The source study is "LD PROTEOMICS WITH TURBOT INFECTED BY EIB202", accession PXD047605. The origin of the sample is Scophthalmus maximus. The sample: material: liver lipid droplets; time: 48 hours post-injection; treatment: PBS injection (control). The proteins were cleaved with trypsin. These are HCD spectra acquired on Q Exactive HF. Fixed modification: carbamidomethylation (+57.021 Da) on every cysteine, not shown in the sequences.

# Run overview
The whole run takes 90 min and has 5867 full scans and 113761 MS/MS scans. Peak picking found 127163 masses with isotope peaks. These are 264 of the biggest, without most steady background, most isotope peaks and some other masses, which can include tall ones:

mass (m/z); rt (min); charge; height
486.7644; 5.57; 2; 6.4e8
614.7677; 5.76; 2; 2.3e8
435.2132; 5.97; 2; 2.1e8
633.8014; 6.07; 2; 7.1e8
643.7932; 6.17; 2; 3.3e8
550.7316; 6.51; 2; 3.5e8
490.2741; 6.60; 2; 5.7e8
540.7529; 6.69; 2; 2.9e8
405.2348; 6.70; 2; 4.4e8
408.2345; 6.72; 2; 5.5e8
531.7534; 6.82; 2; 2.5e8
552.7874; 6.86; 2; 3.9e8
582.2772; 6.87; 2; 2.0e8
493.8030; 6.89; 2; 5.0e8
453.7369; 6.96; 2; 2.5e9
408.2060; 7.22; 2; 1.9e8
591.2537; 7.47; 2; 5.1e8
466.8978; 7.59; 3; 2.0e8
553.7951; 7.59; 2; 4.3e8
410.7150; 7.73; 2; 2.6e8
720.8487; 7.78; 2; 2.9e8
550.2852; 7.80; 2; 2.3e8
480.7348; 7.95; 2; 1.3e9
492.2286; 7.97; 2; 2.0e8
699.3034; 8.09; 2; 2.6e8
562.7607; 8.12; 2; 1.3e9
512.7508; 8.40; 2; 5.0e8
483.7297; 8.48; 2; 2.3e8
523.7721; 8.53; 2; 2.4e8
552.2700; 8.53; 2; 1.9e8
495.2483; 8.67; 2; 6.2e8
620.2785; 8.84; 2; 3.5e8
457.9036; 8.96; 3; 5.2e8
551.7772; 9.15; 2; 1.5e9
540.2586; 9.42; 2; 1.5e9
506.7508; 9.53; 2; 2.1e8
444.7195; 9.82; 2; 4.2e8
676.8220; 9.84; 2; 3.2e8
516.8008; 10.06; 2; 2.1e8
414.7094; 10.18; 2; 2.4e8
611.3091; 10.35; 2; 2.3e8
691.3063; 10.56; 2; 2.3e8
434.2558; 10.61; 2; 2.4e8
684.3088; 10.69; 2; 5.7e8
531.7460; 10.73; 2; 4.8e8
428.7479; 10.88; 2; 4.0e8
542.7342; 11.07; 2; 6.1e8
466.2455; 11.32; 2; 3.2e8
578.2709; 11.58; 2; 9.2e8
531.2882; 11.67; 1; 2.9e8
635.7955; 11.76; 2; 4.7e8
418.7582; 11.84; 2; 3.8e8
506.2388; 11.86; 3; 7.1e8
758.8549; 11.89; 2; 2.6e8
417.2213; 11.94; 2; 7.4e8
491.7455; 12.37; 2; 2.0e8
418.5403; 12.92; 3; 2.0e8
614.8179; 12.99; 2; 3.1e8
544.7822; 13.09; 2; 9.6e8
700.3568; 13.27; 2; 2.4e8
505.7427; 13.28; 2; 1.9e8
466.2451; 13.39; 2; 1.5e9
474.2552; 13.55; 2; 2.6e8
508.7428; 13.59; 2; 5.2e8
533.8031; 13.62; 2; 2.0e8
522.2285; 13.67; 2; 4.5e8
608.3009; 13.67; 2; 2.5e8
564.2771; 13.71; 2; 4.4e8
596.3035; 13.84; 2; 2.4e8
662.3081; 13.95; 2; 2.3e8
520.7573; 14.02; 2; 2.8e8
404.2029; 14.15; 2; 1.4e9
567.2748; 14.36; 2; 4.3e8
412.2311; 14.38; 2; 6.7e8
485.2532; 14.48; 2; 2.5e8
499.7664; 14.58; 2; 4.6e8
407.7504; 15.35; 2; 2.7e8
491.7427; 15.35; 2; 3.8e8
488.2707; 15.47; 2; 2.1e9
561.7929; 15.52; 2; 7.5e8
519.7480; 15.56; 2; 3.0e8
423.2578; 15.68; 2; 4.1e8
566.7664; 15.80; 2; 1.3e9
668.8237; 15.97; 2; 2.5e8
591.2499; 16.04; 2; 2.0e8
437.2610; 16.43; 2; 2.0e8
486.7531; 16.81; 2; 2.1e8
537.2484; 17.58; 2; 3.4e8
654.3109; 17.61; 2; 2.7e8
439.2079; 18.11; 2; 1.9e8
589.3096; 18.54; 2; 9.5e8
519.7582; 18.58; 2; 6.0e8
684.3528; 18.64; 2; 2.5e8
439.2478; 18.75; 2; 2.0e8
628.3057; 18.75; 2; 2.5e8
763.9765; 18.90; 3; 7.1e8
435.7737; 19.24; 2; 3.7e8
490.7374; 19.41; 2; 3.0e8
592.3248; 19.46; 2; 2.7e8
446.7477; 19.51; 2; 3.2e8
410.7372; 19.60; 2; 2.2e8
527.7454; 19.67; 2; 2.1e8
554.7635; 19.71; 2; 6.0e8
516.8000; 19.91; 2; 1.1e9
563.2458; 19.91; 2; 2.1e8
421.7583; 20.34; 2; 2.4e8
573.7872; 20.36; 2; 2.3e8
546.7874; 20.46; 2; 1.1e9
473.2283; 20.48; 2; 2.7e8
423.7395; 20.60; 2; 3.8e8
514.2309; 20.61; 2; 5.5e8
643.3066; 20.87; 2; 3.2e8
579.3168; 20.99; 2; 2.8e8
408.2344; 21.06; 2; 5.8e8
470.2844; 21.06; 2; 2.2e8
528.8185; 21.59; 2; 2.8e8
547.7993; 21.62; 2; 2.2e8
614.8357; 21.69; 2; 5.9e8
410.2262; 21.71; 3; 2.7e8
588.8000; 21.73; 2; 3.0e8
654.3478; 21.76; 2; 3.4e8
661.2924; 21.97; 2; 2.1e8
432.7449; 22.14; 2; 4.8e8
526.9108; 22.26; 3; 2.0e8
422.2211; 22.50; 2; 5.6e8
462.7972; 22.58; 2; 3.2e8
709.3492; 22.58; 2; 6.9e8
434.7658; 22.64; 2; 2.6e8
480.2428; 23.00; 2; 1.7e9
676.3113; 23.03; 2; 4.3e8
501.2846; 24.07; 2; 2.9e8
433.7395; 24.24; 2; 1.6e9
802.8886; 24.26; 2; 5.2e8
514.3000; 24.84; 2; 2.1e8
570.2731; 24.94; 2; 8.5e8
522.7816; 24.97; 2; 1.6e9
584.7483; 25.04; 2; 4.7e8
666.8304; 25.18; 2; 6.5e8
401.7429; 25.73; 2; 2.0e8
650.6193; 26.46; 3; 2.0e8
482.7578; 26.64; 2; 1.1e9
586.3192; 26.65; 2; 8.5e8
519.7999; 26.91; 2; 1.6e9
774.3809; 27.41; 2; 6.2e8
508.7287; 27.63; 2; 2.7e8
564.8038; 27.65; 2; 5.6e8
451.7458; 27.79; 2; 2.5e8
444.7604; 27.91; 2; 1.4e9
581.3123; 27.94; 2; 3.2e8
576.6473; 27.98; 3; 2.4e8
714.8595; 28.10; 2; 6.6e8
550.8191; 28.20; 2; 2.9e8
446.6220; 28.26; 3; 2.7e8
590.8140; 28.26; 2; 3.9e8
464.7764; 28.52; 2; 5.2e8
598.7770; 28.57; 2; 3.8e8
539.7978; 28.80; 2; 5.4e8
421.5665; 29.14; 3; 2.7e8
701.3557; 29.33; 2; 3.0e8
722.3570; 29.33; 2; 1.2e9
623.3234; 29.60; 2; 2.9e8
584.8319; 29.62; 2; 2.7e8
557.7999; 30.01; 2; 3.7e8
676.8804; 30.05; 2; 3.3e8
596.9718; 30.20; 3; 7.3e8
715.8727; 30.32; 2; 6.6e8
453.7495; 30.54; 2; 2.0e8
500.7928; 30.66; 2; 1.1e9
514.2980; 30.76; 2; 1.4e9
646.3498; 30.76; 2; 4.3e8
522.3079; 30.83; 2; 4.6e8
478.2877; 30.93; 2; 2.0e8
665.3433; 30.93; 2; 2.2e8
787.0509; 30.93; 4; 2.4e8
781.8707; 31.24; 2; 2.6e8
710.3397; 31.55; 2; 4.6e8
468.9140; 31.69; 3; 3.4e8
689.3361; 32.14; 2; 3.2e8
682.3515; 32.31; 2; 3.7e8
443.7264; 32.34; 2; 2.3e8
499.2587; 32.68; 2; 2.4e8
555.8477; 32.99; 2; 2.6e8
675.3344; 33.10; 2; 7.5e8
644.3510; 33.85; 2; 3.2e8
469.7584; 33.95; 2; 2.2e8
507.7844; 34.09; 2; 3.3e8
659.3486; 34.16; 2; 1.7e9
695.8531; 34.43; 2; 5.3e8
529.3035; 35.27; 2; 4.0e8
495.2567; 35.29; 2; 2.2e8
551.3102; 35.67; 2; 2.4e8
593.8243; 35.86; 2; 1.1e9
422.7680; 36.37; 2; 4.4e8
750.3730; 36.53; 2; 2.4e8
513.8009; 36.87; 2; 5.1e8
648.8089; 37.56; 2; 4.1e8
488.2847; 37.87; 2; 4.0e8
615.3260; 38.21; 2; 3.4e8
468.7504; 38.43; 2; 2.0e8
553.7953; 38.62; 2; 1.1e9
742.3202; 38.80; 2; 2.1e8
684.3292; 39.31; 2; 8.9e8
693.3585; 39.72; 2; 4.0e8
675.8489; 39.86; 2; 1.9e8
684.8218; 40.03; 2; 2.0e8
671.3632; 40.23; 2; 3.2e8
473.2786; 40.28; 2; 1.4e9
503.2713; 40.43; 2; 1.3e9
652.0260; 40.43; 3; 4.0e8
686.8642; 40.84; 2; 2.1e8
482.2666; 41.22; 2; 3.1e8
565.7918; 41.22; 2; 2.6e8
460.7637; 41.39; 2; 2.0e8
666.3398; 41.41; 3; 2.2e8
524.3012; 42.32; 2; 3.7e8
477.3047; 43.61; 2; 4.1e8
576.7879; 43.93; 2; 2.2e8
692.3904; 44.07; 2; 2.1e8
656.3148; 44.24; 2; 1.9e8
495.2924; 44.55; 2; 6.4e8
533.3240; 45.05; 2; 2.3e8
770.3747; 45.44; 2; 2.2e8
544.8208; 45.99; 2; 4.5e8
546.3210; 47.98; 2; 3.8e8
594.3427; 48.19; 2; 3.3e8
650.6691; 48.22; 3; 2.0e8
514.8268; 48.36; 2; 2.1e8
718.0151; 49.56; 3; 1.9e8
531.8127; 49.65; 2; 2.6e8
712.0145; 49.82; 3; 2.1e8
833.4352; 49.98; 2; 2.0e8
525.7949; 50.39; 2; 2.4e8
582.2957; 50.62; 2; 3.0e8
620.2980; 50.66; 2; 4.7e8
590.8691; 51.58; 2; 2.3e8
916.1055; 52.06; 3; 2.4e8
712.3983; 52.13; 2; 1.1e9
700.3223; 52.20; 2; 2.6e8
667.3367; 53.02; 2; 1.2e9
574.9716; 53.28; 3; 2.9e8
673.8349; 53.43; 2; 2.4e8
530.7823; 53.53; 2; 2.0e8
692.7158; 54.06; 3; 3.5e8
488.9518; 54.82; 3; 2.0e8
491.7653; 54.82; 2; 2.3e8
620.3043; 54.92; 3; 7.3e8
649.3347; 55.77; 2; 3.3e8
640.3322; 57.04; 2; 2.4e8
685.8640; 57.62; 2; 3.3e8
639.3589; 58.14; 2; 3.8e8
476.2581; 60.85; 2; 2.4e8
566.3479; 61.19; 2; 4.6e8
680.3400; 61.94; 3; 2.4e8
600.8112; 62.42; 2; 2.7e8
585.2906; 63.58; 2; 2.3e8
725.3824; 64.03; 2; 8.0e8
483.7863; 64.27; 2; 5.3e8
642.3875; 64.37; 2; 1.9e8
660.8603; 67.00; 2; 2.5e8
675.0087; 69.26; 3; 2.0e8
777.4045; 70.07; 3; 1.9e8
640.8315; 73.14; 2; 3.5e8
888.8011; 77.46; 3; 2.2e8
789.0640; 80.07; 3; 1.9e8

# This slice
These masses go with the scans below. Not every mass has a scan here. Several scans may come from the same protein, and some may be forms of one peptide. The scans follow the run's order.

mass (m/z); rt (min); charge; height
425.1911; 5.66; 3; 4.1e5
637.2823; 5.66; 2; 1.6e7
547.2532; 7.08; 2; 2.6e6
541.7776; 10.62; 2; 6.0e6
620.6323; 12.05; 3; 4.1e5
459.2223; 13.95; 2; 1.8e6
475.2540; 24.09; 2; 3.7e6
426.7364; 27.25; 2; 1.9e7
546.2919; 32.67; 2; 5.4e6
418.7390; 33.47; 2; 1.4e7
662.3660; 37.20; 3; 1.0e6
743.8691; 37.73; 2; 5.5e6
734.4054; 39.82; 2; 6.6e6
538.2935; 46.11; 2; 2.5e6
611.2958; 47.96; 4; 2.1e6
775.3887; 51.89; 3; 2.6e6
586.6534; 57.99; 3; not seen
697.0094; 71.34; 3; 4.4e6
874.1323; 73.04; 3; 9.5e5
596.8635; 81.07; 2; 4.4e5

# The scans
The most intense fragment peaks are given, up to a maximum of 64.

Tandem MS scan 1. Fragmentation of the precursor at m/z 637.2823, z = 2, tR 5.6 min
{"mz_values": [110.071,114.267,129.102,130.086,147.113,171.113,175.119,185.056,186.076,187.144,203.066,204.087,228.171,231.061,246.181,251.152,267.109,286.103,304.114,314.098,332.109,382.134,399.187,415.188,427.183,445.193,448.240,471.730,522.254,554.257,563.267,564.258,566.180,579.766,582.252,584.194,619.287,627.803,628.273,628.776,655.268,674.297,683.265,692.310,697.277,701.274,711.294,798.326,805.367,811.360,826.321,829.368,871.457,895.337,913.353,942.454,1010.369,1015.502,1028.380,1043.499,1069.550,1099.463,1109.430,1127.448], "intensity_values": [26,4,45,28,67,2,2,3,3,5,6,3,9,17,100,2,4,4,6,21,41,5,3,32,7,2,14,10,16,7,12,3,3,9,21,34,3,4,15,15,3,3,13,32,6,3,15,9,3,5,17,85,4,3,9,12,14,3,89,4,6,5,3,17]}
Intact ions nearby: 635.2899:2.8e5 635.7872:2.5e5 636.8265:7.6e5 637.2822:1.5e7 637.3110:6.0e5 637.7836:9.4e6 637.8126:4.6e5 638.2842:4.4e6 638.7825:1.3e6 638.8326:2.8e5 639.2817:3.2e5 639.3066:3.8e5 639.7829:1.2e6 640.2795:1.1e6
Peaks accounted for: 147.113 is y1 +K, 246.181 is y2 +V, 448.240 is y4 +SD, 563.267 is y5 +D, 692.310 is y6 +E, 829.368 is y7 +H, 415.188 is y7(2+), 942.454 is y8 +I, 471.730 is y8(2+), 1043.499 is y9 +T, 522.254 is y9(2+), 579.766 is y10(2+) +D, 231.061 is b2 +DD, 332.109 is b3 +T, 445.193 is b4 +I, 582.252 is b5 +H, 711.294 is b6 +E, 826.321 is b7 +D, 913.353 is b8 +S, 1028.380 is b9 +D, 1127.448 is b10 +V, 129.102 is y1-H2O, 130.086 is y1-NH3, 228.171 is y2-H2O, 674.297 is y6-H2O, 811.360 is y7-H2O, 314.098 is b3-H2O, 427.183 is b4-H2O, 895.337 is b8-H2O, 1010.369 is b9-H2O, 1109.430 is b10-H2O, 203.066 is a2, 304.114 is a3, 554.257 is a5, 798.326 is a7, 628.273 is p-H2O(2+), 251.152 is internal IH, 267.109 is internal HE, 382.134 is internal HED, 110.071 is immonium H, 628.776 is p-H2O(2+) M+1
Assignment: DDTIHEDSDVK, probability 99%
Source protein: Cytochrome b-c1 complex subunit 7 (F2P81_023643, A0A2U9CYC2)

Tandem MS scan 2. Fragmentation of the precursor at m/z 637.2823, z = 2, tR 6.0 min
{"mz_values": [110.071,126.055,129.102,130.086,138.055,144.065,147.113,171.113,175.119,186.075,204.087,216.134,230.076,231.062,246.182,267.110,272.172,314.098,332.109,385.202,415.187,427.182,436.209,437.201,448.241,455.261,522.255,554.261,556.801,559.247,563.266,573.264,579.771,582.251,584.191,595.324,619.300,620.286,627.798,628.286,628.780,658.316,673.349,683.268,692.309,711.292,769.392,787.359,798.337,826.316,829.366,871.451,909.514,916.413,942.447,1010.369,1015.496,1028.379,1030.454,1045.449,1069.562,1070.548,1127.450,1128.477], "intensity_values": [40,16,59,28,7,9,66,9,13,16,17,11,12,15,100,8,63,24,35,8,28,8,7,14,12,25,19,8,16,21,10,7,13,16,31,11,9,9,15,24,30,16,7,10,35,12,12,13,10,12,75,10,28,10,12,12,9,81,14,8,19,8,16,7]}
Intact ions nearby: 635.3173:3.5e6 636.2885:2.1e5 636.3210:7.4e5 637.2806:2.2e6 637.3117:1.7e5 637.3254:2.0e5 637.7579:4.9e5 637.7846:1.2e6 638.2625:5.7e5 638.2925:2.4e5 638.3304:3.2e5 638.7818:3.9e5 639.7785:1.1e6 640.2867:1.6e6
Same precursor as scan 1 and at about the same time. Recurring here: scan 1's y4, y5, y6, y7, y7(2+), y8, y9(2+) and y10(2+).
Peaks accounted for: 147.113 is y1 +K, 246.182 is y2 +V, 448.241 is y4 +SD, 563.266 is y5 +D, 692.309 is y6 +E, 829.366 is y7 +H, 415.187 is y7(2+), 942.447 is y8 +I, 522.255 is y9(2+) +T, 579.771 is y10(2+) +D, 231.062 is b2 +DD, 332.109 is b3 +T, 582.251 is b5 +IH, 711.292 is b6 +E, 826.316 is b7 +D, 1028.379 is b9 +SD, 1127.450 is b10 +V, 129.102 is y1-H2O, 130.086 is y1-NH3, 314.098 is b3-H2O, 427.182 is b4-H2O, 1010.369 is b9-H2O, 554.261 is a5, 267.110 is internal HE, 110.071 is immonium H
Assignment: DDTIHEDSDVK, probability 99%
Source protein: Cytochrome b-c1 complex subunit 7 (F2P81_023643, A0A2U9CYC2)

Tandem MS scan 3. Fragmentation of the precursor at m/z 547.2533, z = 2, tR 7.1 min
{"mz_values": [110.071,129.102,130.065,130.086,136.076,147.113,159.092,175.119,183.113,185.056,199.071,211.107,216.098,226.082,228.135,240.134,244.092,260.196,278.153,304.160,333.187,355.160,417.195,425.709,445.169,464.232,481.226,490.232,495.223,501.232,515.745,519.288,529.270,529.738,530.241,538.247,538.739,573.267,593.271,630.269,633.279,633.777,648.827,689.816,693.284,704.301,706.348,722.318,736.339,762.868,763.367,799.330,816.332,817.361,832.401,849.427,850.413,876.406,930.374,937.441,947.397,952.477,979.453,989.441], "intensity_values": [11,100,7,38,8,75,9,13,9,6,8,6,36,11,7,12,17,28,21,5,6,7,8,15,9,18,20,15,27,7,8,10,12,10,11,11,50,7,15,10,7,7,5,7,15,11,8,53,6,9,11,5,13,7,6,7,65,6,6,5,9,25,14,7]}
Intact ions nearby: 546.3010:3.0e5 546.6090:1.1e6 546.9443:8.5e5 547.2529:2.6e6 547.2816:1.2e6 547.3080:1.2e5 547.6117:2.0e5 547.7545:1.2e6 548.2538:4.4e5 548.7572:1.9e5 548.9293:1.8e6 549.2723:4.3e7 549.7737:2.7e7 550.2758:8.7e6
Peaks accounted for: 147.113 is y1 +K, 278.153 is y2 +M, 464.232 is y3 +W, 593.271 is y4 +E, 722.318 is y5 +E, 850.413 is y6 +K, 425.709 is y6(2+), 979.453 is y7 +E, 490.232 is y7(2+), 244.092 is b2 +NE, 501.232 is b4 +KE, 630.269 is b5 +E, 947.397 is b7 +WM, 129.102 is y1-H2O, 130.086 is y1-NH3, 704.301 is y5-H2O, 832.401 is y6-H2O, 417.195 is y6-NH3(2+), 481.226 is y7-H2O(2+), 226.082 is b2-H2O, 355.160 is b3-NH3, 799.330 is b6-NH3, 930.374 is b7-NH3, 216.098 is a2, 538.247 is p-H2O(2+), 538.739 is p-NH3(2+), 445.169 is internal EEW, 573.267 is internal KEEW, 159.092 is immonium W
Assignment: NEKEEWMK, probability 99%
Source protein: Cytochrome b-c1 complex subunit 7 (F2P81_023643, A0A2U9CYC2)

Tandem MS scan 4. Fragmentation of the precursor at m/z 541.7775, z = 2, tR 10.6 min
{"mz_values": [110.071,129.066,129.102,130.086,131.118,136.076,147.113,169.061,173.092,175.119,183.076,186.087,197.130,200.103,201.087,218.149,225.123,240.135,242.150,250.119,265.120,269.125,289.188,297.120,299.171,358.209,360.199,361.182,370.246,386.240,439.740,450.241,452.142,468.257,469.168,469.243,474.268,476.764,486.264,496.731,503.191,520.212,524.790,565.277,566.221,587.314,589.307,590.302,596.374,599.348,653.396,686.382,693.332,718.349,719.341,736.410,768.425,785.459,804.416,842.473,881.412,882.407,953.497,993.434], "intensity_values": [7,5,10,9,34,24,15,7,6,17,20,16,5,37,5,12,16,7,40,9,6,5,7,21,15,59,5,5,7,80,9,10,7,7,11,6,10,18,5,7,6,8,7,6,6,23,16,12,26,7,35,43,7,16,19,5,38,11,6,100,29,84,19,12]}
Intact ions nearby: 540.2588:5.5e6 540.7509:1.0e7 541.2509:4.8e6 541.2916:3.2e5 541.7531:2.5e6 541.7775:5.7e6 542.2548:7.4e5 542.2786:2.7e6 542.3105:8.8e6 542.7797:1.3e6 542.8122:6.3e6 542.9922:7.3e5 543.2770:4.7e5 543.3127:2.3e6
Peaks accounted for: 147.113 is y1 +K, 218.149 is y2 +A, 289.188 is y3 +A, 386.240 is y4 +P, 596.374 is y6 +PL, 653.396 is y7 +G, 768.425 is y8 +D, 953.497 is y10 +GQ, 129.102 is y1-H2O, 130.086 is y1-NH3, 439.740 is y9-H2O(2+), 468.257 is y10-H2O(2+), 169.061 is b2-H2O, 297.120 is b3-H2O, 469.168 is b5-H2O, 566.221 is b6-H2O, 240.135 is internal PAA
Assignment: EGQDGPLPAAK, probability 99%
Source protein: N-acylneuraminate cytidylyltransferase (SMAX5B_007085, A0A2U9B0A3)
Probably co-isolated: LQGVVTQPGGK, charge 2, m/z 542.31; its peaks: 242.150 is b2, 299.171 is b3, 358.209 is y4, 486.264 is y5, 587.314 is y6, 686.382 is y7, 842.473 is y9

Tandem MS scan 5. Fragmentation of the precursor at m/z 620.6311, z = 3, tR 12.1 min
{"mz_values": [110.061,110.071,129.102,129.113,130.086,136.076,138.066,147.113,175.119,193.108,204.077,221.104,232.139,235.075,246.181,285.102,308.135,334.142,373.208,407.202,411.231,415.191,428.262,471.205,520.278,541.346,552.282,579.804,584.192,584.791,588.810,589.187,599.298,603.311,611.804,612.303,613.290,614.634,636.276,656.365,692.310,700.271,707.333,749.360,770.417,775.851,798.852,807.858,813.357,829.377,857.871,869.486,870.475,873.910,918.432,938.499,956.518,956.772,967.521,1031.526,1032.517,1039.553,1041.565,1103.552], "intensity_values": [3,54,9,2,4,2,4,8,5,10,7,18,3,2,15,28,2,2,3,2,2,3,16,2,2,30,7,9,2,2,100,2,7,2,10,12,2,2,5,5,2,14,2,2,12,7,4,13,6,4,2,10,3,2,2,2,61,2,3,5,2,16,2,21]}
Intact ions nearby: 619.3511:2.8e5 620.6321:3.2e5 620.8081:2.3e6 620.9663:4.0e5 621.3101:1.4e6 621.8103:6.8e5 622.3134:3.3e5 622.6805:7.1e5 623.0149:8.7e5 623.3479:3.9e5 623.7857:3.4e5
Compared with scan 1, the neutral mass is about 586.32 Da heavier. The peaks in common include that scan's y1, y2, y6, y7 and y7(2+). Moved by the same mass: scan 1's b3 to 918.432 (b8 here), b4 to 1031.526 (b9 here).
Peaks accounted for: 147.113 is y1 +K, 246.181 is y2 +V, 692.310 is y6, 829.377 is y7 +H, 415.191 is y7(2+), 873.910 is y15(2+), 918.432 is b8, 1031.526 is b9 +I, 584.791 is b10(2+) +H, 807.858 is b14(2+), 129.102 is y1-H2O, 130.086 is y1-NH3, 967.521 is b9-CH4SO, 798.852 is b14-H2O(2+), 599.298 is p-CH4SO(3+), 614.634 is p-H2O(3+), 110.071 is immonium H, 129.113 is immonium R
Assignment: IGLM[Oxidation]RDDTIHEDSDVK, probability 90%
Source protein: Cytochrome b-c1 complex subunit 7 (F2P81_023643, A0A2U9CYC2)

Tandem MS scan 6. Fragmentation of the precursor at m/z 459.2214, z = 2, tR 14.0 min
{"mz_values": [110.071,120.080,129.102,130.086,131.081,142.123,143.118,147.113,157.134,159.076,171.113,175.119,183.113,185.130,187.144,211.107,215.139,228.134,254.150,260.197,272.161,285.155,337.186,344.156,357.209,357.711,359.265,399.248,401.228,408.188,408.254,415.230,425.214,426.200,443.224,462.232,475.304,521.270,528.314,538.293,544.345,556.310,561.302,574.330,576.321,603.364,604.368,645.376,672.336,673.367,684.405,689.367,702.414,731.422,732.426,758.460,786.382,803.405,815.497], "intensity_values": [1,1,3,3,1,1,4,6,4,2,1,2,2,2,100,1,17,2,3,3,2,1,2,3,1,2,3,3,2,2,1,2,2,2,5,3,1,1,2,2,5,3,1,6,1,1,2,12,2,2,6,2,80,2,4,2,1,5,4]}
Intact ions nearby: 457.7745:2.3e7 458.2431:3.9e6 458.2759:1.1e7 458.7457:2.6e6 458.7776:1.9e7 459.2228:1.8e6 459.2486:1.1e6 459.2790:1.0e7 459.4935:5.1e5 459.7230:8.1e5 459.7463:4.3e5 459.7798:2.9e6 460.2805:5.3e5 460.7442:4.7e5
Peaks accounted for: 147.113 is y1 +K, 576.321 is y5, 673.367 is y6 +P, 337.186 is y6(2+), 129.102 is y1-H2O, 130.086 is y1-NH3, 120.080 is immonium F
Assignment: EDPFNAPK, probability 90%
Source protein: Epsin 1b (LOC118292255, A0A8D3ANM8)

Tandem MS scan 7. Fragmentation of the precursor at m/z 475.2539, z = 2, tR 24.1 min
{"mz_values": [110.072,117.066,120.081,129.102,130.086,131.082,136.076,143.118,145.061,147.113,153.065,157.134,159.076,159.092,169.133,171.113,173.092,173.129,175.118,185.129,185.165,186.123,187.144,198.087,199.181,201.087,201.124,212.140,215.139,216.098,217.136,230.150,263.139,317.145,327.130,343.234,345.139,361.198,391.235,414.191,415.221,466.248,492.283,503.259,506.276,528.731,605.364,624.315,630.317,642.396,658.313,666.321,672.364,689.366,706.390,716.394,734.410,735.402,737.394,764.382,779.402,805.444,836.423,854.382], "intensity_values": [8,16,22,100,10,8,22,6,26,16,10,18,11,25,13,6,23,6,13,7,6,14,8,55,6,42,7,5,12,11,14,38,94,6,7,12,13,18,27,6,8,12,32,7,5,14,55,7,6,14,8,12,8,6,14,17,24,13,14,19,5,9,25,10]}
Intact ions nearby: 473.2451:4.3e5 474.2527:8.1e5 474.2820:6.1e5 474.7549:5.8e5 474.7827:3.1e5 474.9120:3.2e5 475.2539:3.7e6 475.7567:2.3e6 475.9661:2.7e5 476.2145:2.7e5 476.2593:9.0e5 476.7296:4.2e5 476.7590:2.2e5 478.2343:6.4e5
Peaks accounted for: 263.139 is y2 +PF, 391.235 is y3 +K, 492.283 is y4 +T, 605.364 is y5 +L, 734.410 is y6 +E, 805.444 is y7 +A, 145.061 is b2 +GS, 216.098 is b3 +A, 345.139 is b4 +E, 716.394 is y6-H2O, 198.087 is b3-H2O, 327.130 is b4-H2O, 117.066 is a2, 317.145 is a4, 466.248 is p-H2O(2+), 343.234 is internal LTK, 415.221 is internal AELT, 120.081 is immonium F
Assignment: GSAELTKPF, probability 99%
Source protein: N-acylneuraminate cytidylyltransferase (SMAX5B_007085, A0A2U9B0A3)

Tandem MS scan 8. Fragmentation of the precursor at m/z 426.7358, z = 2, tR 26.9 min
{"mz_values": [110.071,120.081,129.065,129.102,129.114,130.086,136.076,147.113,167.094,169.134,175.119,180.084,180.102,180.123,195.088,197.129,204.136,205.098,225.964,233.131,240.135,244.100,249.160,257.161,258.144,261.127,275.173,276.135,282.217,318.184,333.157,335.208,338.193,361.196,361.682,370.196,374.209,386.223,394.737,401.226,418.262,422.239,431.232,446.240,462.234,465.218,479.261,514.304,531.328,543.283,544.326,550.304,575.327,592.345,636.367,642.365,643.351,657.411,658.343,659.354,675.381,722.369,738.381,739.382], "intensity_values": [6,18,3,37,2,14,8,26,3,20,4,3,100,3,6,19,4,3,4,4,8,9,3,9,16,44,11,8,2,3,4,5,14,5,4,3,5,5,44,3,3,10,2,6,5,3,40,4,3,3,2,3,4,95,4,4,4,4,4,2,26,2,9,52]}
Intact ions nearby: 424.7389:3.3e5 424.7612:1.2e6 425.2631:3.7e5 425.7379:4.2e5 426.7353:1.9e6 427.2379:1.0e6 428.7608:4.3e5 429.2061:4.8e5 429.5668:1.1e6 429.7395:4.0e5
Peaks accounted for: 147.113 is y1 +K, 275.173 is y2 +Q, 422.239 is y3 +F, 479.261 is y4 +G, 240.135 is y4(2+), 592.345 is y5 +L, 739.382 is y6 +M[Oxidation], 370.196 is y6(2+), 261.127 is b2 +LM[Oxidation], 374.209 is b3 +L, 431.232 is b4 +G, 129.102 is y1-H2O, 130.086 is y1-NH3, 257.161 is y2-H2O, 258.144 is y2-NH3, 462.234 is y4-NH3, 675.381 is y6-CH4SO, 338.193 is y6-CH4SO(2+), 361.682 is y6-NH3(2+), 197.129 is b2-CH4SO, 514.304 is b5-CH4SO, 642.365 is b6-CH4SO, 233.131 is a2, 394.737 is p-CH4SO(2+), 205.098 is internal GF, 276.135 is internal FQ, 318.184 is internal LGF, 333.157 is internal GFQ, 446.240 is internal LGFQ, 465.218 is internal M[Oxidation]LGF, 120.081 is immonium F
Assignment: LM[Oxidation]LGFQK, probability 99%
Source protein: Cytochrome b-c1 complex subunit 7 (F2P81_023643, A0A2U9CYC2)

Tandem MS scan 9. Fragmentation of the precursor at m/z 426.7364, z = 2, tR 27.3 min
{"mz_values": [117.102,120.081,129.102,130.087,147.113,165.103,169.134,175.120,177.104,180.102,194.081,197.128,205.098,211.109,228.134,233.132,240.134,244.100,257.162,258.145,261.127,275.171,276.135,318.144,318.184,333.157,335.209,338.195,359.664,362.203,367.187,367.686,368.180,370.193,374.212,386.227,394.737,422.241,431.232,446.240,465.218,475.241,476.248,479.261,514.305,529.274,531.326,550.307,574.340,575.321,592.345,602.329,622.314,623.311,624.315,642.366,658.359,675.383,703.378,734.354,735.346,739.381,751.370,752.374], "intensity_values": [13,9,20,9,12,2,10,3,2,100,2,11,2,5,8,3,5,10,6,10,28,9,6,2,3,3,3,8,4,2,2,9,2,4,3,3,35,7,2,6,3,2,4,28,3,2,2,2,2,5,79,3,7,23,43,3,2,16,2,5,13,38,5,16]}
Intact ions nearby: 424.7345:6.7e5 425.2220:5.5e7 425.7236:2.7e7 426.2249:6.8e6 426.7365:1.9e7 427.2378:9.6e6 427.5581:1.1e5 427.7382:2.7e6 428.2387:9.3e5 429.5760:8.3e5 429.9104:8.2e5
The same precursor as scan 8 and at about the same time. The peaks in common include that scan's y1, y2, y3, y4, y4(2+), y5, y6 and y6(2+).
Peaks accounted for: 147.113 is y1 +K, 275.171 is y2 +Q, 422.241 is y3 +F, 479.261 is y4 +G, 240.134 is y4(2+), 592.345 is y5 +L, 739.381 is y6 +M[Oxidation], 370.193 is y6(2+), 261.127 is b2 +LM[Oxidation], 374.212 is b3 +L, 431.232 is b4 +G, 129.102 is y1-H2O, 130.087 is y1-NH3, 257.162 is y2-H2O, 258.145 is y2-NH3, 575.321 is y5-NH3, 675.383 is y6-CH4SO, 338.195 is y6-CH4SO(2+), 197.128 is b2-CH4SO, 514.305 is b5-CH4SO, 233.132 is a2, 394.737 is p-CH4SO(2+), 318.184 is internal LGF, 333.157 is internal GFQ, 446.240 is internal LGFQ, 465.218 is internal M[Oxidation]LGF, 120.081 is immonium F
Assignment: LM[Oxidation]LGFQK, probability 99%
Source protein: Cytochrome b-c1 complex subunit 7 (F2P81_023643, A0A2U9CYC2)

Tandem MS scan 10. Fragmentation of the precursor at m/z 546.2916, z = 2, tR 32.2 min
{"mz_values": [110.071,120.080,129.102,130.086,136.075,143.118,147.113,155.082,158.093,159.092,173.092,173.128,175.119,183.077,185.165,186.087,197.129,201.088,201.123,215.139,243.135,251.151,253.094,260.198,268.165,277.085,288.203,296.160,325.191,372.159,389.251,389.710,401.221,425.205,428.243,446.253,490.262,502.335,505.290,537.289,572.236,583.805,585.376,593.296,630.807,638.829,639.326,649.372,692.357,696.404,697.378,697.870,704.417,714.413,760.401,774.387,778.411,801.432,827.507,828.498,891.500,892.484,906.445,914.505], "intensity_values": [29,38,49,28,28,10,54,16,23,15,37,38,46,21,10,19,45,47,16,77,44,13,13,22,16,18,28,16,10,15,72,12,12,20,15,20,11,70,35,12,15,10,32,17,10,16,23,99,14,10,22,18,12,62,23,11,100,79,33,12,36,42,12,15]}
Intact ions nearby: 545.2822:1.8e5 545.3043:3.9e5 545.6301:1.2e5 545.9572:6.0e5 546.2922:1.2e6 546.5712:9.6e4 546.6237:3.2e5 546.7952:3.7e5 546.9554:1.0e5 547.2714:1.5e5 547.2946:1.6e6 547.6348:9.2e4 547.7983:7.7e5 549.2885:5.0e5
Peaks accounted for: 175.119 is y1 +R, 288.203 is y2 +L, 389.251 is y3 +T, 502.335 is y4 +I, 649.372 is y5 +M[Oxidation], 325.191 is y5(2+), 778.411 is y6 +E, 389.710 is y6(2+), 891.500 is y7 +L, 446.253 is y7(2+), 201.088 is b2 +EA, 158.093 is y1-NH3, 585.376 is y5-CH4SO, 714.413 is y6-CH4SO, 760.401 is y6-H2O, 183.077 is b2-H2O, 296.160 is b3-H2O, 425.205 is b4-H2O, 572.236 is b5-H2O, 173.092 is a2, 537.289 is p-H2O(2+)
Assignment: EALEM[Oxidation]ITLR, probability 99%
Source protein: N-acylneuraminate cytidylyltransferase (SMAX5B_007085, A0A2U9B0A3)

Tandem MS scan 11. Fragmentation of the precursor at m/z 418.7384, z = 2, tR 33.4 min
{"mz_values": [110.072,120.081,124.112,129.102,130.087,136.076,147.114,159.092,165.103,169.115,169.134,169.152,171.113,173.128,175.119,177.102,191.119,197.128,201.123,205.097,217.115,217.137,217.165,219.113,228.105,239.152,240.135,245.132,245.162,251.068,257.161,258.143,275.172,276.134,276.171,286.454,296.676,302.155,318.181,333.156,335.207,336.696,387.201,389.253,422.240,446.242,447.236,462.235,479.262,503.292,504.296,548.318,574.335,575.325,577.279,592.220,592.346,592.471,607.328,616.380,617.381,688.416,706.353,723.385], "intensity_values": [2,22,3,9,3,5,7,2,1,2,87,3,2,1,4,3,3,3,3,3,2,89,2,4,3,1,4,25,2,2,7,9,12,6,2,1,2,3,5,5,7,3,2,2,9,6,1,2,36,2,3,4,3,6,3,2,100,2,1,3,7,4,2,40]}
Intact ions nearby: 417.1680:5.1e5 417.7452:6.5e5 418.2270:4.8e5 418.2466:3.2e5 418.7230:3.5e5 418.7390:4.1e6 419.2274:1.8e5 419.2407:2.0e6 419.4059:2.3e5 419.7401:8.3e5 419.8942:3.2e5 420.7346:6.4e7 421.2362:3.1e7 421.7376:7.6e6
Compared with scan 8, the neutral mass is about 15.99 Da lighter. The peaks in common include scan 8's y1, y2, y3, y4, y4(2+) and y5. Shifted by that mass: scan 8's b2 to 245.132, y6 to 723.385.
Peaks accounted for: 147.114 is y1 +K, 275.172 is y2 +Q, 422.240 is y3 +F, 479.262 is y4 +G, 240.135 is y4(2+), 592.346 is y5 +L, 296.676 is y5(2+), 723.385 is y6 +M, 245.132 is b2 +LM, 129.102 is y1-H2O, 130.087 is y1-NH3, 257.161 is y2-H2O, 258.143 is y2-NH3, 462.235 is y4-NH3, 575.325 is y5-NH3, 217.137 is a2, 171.113 is internal LG, 177.102 is internal GF-CO, 205.097 is internal GF, 276.134 is internal FQ, 302.155 is internal MLG, 318.181 is internal LGF, 333.156 is internal GFQ, 446.242 is internal LGFQ, 120.081 is immonium F
Assignment: LMLGFQK, probability 99%
Source protein: Cytochrome b-c1 complex subunit 7 (F2P81_023643, A0A2U9CYC2)

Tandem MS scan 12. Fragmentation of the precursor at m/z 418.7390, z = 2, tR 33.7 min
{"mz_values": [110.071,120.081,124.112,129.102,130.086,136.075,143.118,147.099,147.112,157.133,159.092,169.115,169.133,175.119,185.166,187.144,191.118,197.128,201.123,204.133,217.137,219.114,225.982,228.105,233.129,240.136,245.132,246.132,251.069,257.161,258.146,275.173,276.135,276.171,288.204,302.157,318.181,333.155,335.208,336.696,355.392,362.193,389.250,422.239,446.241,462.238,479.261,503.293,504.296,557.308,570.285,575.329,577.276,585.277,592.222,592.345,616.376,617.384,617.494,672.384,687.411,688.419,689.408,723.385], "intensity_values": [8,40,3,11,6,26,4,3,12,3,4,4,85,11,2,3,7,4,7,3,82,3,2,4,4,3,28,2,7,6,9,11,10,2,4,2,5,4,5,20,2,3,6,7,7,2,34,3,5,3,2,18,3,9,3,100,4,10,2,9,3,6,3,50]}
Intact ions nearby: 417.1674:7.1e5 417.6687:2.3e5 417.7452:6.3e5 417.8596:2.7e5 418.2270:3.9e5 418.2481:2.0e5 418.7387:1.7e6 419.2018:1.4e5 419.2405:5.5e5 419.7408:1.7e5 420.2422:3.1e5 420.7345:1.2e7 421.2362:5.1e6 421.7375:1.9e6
Same precursor as scan 11 and at about the same time. Shared peaks include scan 11's b2, y1, y2, y3, y4, y4(2+), y5 and y6.
Peaks accounted for: 147.112 is y1 +K, 275.173 is y2 +Q, 422.239 is y3 +F, 479.261 is y4 +G, 240.136 is y4(2+), 592.345 is y5 +L, 723.385 is y6 +M, 362.193 is y6(2+), 245.132 is b2 +LM, 129.102 is y1-H2O, 130.086 is y1-NH3, 257.161 is y2-H2O, 258.146 is y2-NH3, 462.238 is y4-NH3, 217.137 is a2, 276.135 is internal FQ, 318.181 is internal LGF, 333.155 is internal GFQ, 446.241 is internal LGFQ, 120.081 is immonium F
Assignment: LMLGFQK, probability 99%
Source protein: Cytochrome b-c1 complex subunit 7 (F2P81_023643, A0A2U9CYC2)

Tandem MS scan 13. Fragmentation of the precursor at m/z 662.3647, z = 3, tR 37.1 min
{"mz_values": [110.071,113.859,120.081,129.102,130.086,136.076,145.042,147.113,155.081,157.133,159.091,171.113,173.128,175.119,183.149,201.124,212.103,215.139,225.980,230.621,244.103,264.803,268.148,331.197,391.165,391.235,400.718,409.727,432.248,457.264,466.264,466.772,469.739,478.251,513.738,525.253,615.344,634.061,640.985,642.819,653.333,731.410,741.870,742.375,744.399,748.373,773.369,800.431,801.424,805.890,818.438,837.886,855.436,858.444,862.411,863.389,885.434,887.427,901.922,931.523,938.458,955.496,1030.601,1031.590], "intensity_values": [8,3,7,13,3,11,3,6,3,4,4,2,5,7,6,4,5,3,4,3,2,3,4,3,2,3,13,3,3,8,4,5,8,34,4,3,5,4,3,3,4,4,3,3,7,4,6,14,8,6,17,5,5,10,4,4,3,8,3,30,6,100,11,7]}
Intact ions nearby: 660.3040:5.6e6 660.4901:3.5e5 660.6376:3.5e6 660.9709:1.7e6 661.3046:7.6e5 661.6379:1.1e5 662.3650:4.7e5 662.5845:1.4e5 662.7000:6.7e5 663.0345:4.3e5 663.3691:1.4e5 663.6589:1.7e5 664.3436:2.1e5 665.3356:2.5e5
Peaks accounted for: 175.119 is y1 +R, 744.399 is y6, 858.444 is y7 +N, 955.496 is y8 +P, 478.251 is y8(2+), 268.148 is b5(2+), 731.410 is b7 +PV, 818.438 is b8 +S, 409.727 is b8(2+), 931.523 is b9 +L, 466.264 is b9(2+), 1030.601 is b10 +V, 938.458 is y8-NH3, 469.739 is y8-NH3(2+), 800.431 is b8-H2O, 801.424 is b8-NH3, 400.718 is b8-H2O(2+), 457.264 is b9-H2O(2+), 173.128 is internal SL-CO, 201.124 is internal SL, 212.103 is internal PN, 391.235 is internal PPPV
Assignment: KPDPPPVSLVPNEQQLAR, probability 90%
Source protein: COP9 signalosome complex subunit 8 (A0A8D3DVK0)

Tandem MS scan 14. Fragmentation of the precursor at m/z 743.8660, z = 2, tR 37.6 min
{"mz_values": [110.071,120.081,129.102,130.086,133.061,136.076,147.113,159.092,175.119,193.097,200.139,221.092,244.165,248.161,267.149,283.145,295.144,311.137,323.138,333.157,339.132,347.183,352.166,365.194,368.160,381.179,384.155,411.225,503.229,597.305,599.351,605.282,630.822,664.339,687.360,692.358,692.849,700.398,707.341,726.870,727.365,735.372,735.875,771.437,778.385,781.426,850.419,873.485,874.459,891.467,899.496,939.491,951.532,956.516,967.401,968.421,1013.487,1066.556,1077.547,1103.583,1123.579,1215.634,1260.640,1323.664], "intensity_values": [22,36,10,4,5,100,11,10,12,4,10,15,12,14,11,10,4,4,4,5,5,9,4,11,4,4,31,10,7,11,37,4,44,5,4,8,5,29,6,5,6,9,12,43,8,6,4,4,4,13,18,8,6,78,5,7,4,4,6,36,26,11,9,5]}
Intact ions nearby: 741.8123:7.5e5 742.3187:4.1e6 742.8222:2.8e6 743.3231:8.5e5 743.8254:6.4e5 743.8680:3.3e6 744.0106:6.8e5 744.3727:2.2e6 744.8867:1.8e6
Peaks accounted for: 175.119 is y1 +R, 599.351 is y5, 700.398 is y6 +T, 771.437 is y7 +A, 899.496 is y8 +Q, 956.516 is y9 +G, 1103.583 is y10 +F, 1323.664 is y12 +GY, 221.092 is b2 +YG, 384.155 is b3 +Y, 939.491 is y9-NH3, 968.421 is b9-NH3, 193.097 is a2, 283.145 is internal YF-CO, 311.137 is internal YF, 333.157 is internal FGQ, 368.160 is internal GYF, 120.081 is immonium F, 136.076 is immonium Y
Assignment: YGYFGQATPEVVR, probability 90%
Source protein: N-acylneuraminate cytidylyltransferase (SMAX5B_007085, A0A2U9B0A3)
Probably co-isolated: NLHGDGIAIWYTK, charge 2, m/z 744.39; its peaks: 147.113 is y1, 248.161 is y2, 365.194 is b3, 411.225 is y3, 597.305 is y4, 778.385 is b8, 781.426 is y6, 891.467 is b9, 951.532 is y8, 1066.556 is y9, 1077.547 is b10, 1123.579 is y10, 1260.640 is y11

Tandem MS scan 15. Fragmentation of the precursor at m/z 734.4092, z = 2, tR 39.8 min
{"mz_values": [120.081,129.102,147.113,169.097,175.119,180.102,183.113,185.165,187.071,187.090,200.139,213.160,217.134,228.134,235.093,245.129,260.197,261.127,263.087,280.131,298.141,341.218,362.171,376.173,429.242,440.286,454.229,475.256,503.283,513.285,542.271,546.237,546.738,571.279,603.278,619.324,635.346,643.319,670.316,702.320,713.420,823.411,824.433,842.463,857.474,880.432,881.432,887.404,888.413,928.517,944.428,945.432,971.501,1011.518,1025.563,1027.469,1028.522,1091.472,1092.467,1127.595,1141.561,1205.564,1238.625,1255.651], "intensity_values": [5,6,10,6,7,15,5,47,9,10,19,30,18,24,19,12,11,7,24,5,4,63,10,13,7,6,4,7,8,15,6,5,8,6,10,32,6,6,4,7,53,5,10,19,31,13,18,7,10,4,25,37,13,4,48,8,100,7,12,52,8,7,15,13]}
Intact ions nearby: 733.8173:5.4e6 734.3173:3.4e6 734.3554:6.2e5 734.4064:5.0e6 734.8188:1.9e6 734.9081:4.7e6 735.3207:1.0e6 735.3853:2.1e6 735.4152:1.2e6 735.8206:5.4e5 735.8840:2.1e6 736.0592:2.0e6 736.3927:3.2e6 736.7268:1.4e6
Peaks accounted for: 147.113 is y1 +K, 260.197 is y2 +L, 503.283 is y4 +NE, 713.420 is y6 +PL, 842.463 is y7 +E, 971.501 is y8 +E, 1028.522 is y9 +G, 1127.595 is y10 +V, 1255.651 is y11 +Q, 213.160 is b2 +IV, 341.218 is b3 +Q, 440.286 is b4 +V, 129.102 is y1-H2O, 1238.625 is y11-NH3, 619.324 is y11-H2O(2+), 185.165 is a2, 187.071 is internal GE, 200.139 is internal VQ-CO, 228.134 is internal VQ, 454.229 is internal EPLN
Assignment: IVQVGEEPLNELK, probability 99%
Source protein: N-acylneuraminate cytidylyltransferase (SMAX5B_007085, A0A2U9B0A3)
Probably co-isolated: MMLM[Oxidation]GPM[Oxidation]TGFYR, charge 2, m/z 733.82; its peaks: 175.119 is y1, 263.087 is b2, 376.173 is b3, 542.271 is y4, 643.319 is y5, 887.404 is y7, 944.428 is y8, 1091.472 is y9

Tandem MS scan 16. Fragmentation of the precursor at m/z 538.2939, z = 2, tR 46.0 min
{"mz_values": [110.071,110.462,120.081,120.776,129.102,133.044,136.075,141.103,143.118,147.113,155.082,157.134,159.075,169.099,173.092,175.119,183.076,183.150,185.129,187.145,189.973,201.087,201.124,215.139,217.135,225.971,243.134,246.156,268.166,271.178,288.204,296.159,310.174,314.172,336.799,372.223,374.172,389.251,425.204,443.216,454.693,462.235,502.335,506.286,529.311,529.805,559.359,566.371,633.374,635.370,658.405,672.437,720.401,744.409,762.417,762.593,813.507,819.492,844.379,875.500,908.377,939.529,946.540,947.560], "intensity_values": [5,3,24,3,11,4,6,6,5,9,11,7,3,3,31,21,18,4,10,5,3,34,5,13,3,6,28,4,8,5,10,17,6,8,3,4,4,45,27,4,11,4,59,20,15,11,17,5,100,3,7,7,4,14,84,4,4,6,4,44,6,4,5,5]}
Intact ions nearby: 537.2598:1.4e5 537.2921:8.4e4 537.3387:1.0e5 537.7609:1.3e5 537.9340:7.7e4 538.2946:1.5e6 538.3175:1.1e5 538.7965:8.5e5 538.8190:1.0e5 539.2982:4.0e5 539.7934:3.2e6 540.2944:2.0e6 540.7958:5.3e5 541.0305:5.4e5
Compared with scan 10, the neutral mass is about 16.00 Da lighter. Shared peaks include that scan's b2, y1, y2, y3 and y4. Moved by the same mass: that scan's y5 to 633.374, y6 to 762.417, y7 to 875.500.
Peaks accounted for: 175.119 is y1 +R, 288.204 is y2 +L, 389.251 is y3 +T, 502.335 is y4 +I, 633.374 is y5 +M, 762.417 is y6 +E, 875.500 is y7 +L, 946.540 is y8 +A, 201.087 is b2 +EA, 314.172 is b3 +L, 443.216 is b4 +E, 271.178 is y2-NH3, 372.223 is y3-NH3, 744.409 is y6-H2O, 183.076 is b2-H2O, 296.159 is b3-H2O, 425.204 is b4-H2O, 173.092 is a2, 157.134 is internal AL-CO, 185.129 is internal AL, 187.145 is internal IT-CO, 215.139 is internal IT, 243.134 is internal LE, 374.172 is internal LEM
Assignment: EALEMITLR, probability 99%
Source protein: N-acylneuraminate cytidylyltransferase (SMAX5B_007085, A0A2U9B0A3)

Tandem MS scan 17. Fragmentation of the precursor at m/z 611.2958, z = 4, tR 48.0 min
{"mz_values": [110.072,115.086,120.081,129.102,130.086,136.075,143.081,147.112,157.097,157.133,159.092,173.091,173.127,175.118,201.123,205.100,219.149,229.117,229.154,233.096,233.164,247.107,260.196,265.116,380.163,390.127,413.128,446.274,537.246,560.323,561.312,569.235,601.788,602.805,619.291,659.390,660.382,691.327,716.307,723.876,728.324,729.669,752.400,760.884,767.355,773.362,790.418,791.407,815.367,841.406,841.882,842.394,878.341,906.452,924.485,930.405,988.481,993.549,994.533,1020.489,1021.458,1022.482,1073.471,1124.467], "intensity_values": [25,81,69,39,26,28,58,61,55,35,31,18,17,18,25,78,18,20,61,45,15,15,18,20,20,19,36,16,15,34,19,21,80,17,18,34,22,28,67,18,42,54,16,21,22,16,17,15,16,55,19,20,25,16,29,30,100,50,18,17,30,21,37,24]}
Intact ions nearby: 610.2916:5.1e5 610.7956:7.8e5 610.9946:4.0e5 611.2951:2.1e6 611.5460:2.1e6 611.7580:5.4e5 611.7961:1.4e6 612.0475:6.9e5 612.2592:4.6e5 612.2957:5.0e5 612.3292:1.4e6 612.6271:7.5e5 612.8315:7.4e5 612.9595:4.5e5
Peaks accounted for: 147.112 is y1 +K, 1073.471 is y9, 691.327 is y18(3+), 729.669 is y19(3+) +D, 143.081 is b2 +AA, 129.102 is y1-H2O, 130.086 is y1-NH3, 115.086 is a2, 110.072 is immonium H, 120.081 is immonium F, 159.092 is immonium W
Assignment: AALDSGVFHSVWVSTDHDEIEK, probability 90%
Source protein: N-acylneuraminate cytidylyltransferase (SMAX5B_007085, A0A2U9B0A3)

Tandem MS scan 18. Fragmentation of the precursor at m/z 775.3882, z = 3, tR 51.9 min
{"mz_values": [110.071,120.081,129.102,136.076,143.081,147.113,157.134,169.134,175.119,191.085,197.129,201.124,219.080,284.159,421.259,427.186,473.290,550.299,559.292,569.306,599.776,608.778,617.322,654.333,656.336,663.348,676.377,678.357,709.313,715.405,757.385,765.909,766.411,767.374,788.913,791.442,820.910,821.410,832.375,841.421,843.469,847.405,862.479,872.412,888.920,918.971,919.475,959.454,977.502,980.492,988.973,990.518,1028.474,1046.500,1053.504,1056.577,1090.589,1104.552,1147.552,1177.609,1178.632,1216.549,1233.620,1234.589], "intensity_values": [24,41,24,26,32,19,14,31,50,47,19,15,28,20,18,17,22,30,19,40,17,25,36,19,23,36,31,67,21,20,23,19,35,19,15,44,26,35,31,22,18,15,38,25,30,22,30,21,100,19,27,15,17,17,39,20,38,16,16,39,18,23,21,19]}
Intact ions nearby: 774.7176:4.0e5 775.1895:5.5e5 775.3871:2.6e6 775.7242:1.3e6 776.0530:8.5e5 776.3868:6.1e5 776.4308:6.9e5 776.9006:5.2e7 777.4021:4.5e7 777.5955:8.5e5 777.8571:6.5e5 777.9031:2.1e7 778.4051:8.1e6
Peaks accounted for: 175.119 is y1 +R, 421.259 is y3 +FV, 550.299 is y4 +E, 678.357 is y5 +Q, 791.442 is y6 +I, 862.479 is y7 +A, 977.502 is y8 +D, 1090.589 is y9 +L, 569.306 is b5, 656.336 is b6 +S, 757.385 is b7 +T, 872.412 is b8 +D, 1028.474 is b10-H2O, 1216.549 is b12-H2O, 608.778 is b12-H2O(2+), 120.081 is immonium F
Assignment: RSPEVSTDSSTSLDAIQEFVR, probability 90%
Source protein: N-acylneuraminate cytidylyltransferase (SMAX5B_007085, A0A2U9B0A3)

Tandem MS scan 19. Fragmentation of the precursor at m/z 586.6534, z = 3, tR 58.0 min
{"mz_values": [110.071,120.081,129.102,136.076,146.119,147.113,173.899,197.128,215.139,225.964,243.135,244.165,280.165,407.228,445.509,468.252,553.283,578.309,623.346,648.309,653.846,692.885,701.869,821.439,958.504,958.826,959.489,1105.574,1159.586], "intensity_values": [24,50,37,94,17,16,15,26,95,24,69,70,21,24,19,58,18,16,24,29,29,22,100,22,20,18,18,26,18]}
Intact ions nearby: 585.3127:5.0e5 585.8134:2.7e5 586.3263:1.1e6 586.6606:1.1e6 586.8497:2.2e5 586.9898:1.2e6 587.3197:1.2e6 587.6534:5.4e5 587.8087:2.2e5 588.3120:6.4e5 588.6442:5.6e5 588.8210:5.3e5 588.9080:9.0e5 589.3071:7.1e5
Peaks accounted for: 147.113 is y1 +K, 244.165 is y2 +P, 407.228 is y3 +Y, 821.439 is y7, 958.504 is y8 +H, 1105.574 is y9 +F, 553.283 is y9(2+), 701.869 is y12(2+) +PTV, 468.252 is y12(3+), 243.135 is b2 +EL, 129.102 is y1-H2O, 215.139 is a2, 110.071 is immonium H, 120.081 is immonium F, 136.076 is immonium Y
Assignment: ELLPTVFHEVSVYPK, probability 99%
Source protein: Suppressor of tumorigenicity 7 protein-like (SMAX5B_022115, A0A2U9BUT2)

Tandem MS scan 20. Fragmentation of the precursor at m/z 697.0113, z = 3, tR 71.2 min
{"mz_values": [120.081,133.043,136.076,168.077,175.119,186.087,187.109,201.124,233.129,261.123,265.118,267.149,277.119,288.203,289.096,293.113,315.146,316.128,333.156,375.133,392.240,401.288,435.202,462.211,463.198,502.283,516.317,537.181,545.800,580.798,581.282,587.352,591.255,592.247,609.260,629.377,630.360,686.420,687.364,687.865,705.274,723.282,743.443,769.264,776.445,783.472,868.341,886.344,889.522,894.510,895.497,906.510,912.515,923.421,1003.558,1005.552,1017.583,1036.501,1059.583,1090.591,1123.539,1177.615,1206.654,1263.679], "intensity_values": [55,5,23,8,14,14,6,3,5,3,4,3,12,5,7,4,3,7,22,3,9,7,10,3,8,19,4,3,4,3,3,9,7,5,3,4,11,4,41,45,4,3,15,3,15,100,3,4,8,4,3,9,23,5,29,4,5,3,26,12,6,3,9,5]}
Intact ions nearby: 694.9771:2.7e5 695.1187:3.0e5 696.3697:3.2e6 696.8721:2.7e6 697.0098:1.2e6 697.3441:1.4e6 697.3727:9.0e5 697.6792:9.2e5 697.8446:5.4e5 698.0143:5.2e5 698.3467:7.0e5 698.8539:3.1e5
Peaks accounted for: 175.119 is y1 +R, 288.203 is y2 +I, 516.317 is y4 +EV, 630.360 is y5 +N, 743.443 is y6 +L, 906.510 is y7 +Y, 1003.558 is y8 +P, 502.283 is y8(2+), 1090.591 is y9 +S, 545.800 is y9(2+), 293.113 is b2 +YE, 537.181 is b4 +ED, 723.282 is b6 +VS, 886.344 is b7 +Y, 705.274 is b6-H2O, 868.341 is b7-H2O, 265.118 is a2, 136.076 is immonium Y
Assignment: YEEDVSYLSPYLNEVIR, probability 99%
Source protein: Cytochrome b-c1 complex subunit 7 (F2P81_023643, A0A2U9CYC2)
Probably co-isolated: QGFFEPVADLIR, charge 2, m/z 696.37; its peaks: 186.087 is b2, 333.156 is b3, 401.288 is y3, 587.352 is y5, 686.420 is y6, 783.472 is y7, 912.515 is y8, 1059.583 is y9, 1206.654 is y10, 1263.679 is y11

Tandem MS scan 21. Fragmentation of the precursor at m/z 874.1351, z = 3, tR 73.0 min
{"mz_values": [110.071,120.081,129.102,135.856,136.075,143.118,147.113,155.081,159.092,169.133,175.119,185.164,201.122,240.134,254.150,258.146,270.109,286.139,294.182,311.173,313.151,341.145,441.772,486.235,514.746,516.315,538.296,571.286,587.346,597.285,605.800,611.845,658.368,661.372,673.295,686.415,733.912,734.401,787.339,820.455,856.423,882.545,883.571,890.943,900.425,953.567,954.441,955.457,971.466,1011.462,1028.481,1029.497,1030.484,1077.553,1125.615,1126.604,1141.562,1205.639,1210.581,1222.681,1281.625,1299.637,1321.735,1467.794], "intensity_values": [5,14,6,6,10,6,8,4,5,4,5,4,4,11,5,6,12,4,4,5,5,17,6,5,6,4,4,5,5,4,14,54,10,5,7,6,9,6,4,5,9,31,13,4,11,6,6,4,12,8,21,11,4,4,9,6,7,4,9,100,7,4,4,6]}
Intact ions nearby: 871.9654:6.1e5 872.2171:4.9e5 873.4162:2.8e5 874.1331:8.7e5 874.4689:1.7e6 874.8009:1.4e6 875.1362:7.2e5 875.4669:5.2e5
Peaks accounted for: 147.113 is y1 +K, 516.315 is y5, 587.346 is y6 +A, 294.182 is y6(2+), 686.415 is y7 +V, 882.545 is y9 +PV, 441.772 is y9(2+), 953.567 is y10 +A, 1125.615 is y12 +GD, 1222.681 is y13 +P, 611.845 is y13(2+), 1321.735 is y14 +V, 661.372 is y14(2+), 286.139 is b3 +ADV, 673.295 is b6 +NCL, 787.339 is b7 +N, 900.425 is b8 +L, 971.466 is b9 +A, 1028.481 is b10 +G, 1141.562 is b11 +L, 1299.637 is b13 +SA, 129.102 is y1-H2O, 201.122 is y2-NH3, 1205.639 is y13-NH3, 954.441 is b9-NH3, 1011.462 is b10-NH3, 1210.581 is b12-H2O, 1281.625 is b13-H2O, 258.146 is a3, 155.081 is internal PG, 254.150 is internal VPG, 270.109 is internal PGD, 341.145 is internal PGDA
Assignment: ADVNCLNLAGLSAVPGDAPVVAINAAK, probability 99%
Source protein: N-acylneuraminate cytidylyltransferase (SMAX5B_007085, A0A2U9B0A3)

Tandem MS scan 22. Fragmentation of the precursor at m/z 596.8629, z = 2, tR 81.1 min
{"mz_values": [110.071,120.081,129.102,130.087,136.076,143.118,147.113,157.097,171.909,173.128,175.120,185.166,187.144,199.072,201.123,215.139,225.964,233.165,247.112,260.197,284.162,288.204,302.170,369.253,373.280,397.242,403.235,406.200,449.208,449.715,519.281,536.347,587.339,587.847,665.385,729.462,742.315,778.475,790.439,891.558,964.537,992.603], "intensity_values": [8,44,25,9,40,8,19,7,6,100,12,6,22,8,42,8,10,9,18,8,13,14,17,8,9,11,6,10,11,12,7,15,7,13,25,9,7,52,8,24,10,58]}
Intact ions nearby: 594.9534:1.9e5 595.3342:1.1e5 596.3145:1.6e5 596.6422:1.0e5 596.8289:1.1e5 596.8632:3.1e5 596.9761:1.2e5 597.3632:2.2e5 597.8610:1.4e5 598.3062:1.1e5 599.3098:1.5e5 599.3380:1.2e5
Peaks accounted for: 147.113 is y1 +K, 260.197 is y2 +L, 373.280 is y3 +L, 536.347 is y4 +Y, 665.385 is y5 +E, 778.475 is y6 +L, 891.558 is y7 +L, 992.603 is y8 +T, 201.123 is b2 +SL, 302.170 is b3 +T, 129.102 is y1-H2O, 130.087 is y1-NH3, 284.162 is b3-H2O, 397.242 is b4-H2O, 173.128 is a2, 187.144 is internal LT-CO, 215.139 is internal LT, 406.200 is internal LEY, 519.281 is internal LLEY, 136.076 is immonium Y
Assignment: SLTLLEYLLK, probability 99%
Source protein: Epsin 1b (LOC118292255, A0A8D3ANM8)

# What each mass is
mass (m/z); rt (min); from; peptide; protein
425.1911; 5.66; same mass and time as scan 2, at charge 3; DDTIHEDSDVK; Cytochrome b-c1 complex subunit 7 (A0A2U9CYC2)
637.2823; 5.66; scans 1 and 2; DDTIHEDSDVK; Cytochrome b-c1 complex subunit 7 (A0A2U9CYC2)
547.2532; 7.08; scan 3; NEKEEWMK; Cytochrome b-c1 complex subunit 7 (A0A2U9CYC2)
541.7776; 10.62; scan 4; EGQDGPLPAAK; N-acylneuraminate cytidylyltransferase (A0A2U9B0A3)
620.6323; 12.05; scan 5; IGLM[Oxidation]RDDTIHEDSDVK; Cytochrome b-c1 complex subunit 7 (A0A2U9CYC2)
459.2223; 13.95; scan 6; EDPFNAPK; Epsin 1b (A0A8D3ANM8)
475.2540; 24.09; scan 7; GSAELTKPF; N-acylneuraminate cytidylyltransferase (A0A2U9B0A3)
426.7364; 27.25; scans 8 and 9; LM[Oxidation]LGFQK; Cytochrome b-c1 complex subunit 7 (A0A2U9CYC2)
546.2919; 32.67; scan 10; EALEM[Oxidation]ITLR; N-acylneuraminate cytidylyltransferase (A0A2U9B0A3)
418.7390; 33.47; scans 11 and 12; LMLGFQK; Cytochrome b-c1 complex subunit 7 (A0A2U9CYC2)
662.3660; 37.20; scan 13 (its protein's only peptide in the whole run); KPDPPPVSLVPNEQQLAR; COP9 signalosome complex subunit 8 (A0A8D3DVK0) (rests on one peptide)
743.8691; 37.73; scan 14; YGYFGQATPEVVR; N-acylneuraminate cytidylyltransferase (A0A2U9B0A3)
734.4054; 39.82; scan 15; IVQVGEEPLNELK; N-acylneuraminate cytidylyltransferase (A0A2U9B0A3)
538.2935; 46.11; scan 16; EALEMITLR; N-acylneuraminate cytidylyltransferase (A0A2U9B0A3)
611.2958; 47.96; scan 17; AALDSGVFHSVWVSTDHDEIEK; N-acylneuraminate cytidylyltransferase (A0A2U9B0A3)
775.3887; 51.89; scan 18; RSPEVSTDSSTSLDAIQEFVR; N-acylneuraminate cytidylyltransferase (A0A2U9B0A3)
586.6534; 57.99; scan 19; ELLPTVFHEVSVYPK; Suppressor of tumorigenicity 7 protein-like (A0A2U9BUT2)
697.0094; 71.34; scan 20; YEEDVSYLSPYLNEVIR; Cytochrome b-c1 complex subunit 7 (A0A2U9CYC2)
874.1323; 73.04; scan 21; ADVNCLNLAGLSAVPGDAPVVAINAAK; N-acylneuraminate cytidylyltransferase (A0A2U9B0A3)
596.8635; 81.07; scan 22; SLTLLEYLLK; Epsin 1b (A0A8D3ANM8)

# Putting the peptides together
- Scans 1, 2, 3, 5, 8, 9, 11, 12 and 20: 5 peptides of Cytochrome b-c1 complex subunit 7 (F2P81_023643, A0A2U9CYC2). These scans cover residues 12-18, 29-44, 83-99 and 102-109 of its 110 residues.
- Scans 4, 7, 10, 14, 15, 16, 17, 18 and 21: 8 peptides of N-acylneuraminate cytidylyltransferase (SMAX5B_007085, A0A2U9B0A3). These scans cover residues 16-26, 68-89, 101-121, 146-154, 176-184, 255-267, 338-350 and 371-397 of its 437 residues.
- Scans 6 and 22: 2 peptides of Epsin 1b (LOC118292255, A0A8D3ANM8). These scans cover residues 121-130 and 445-452 of its 958 residues.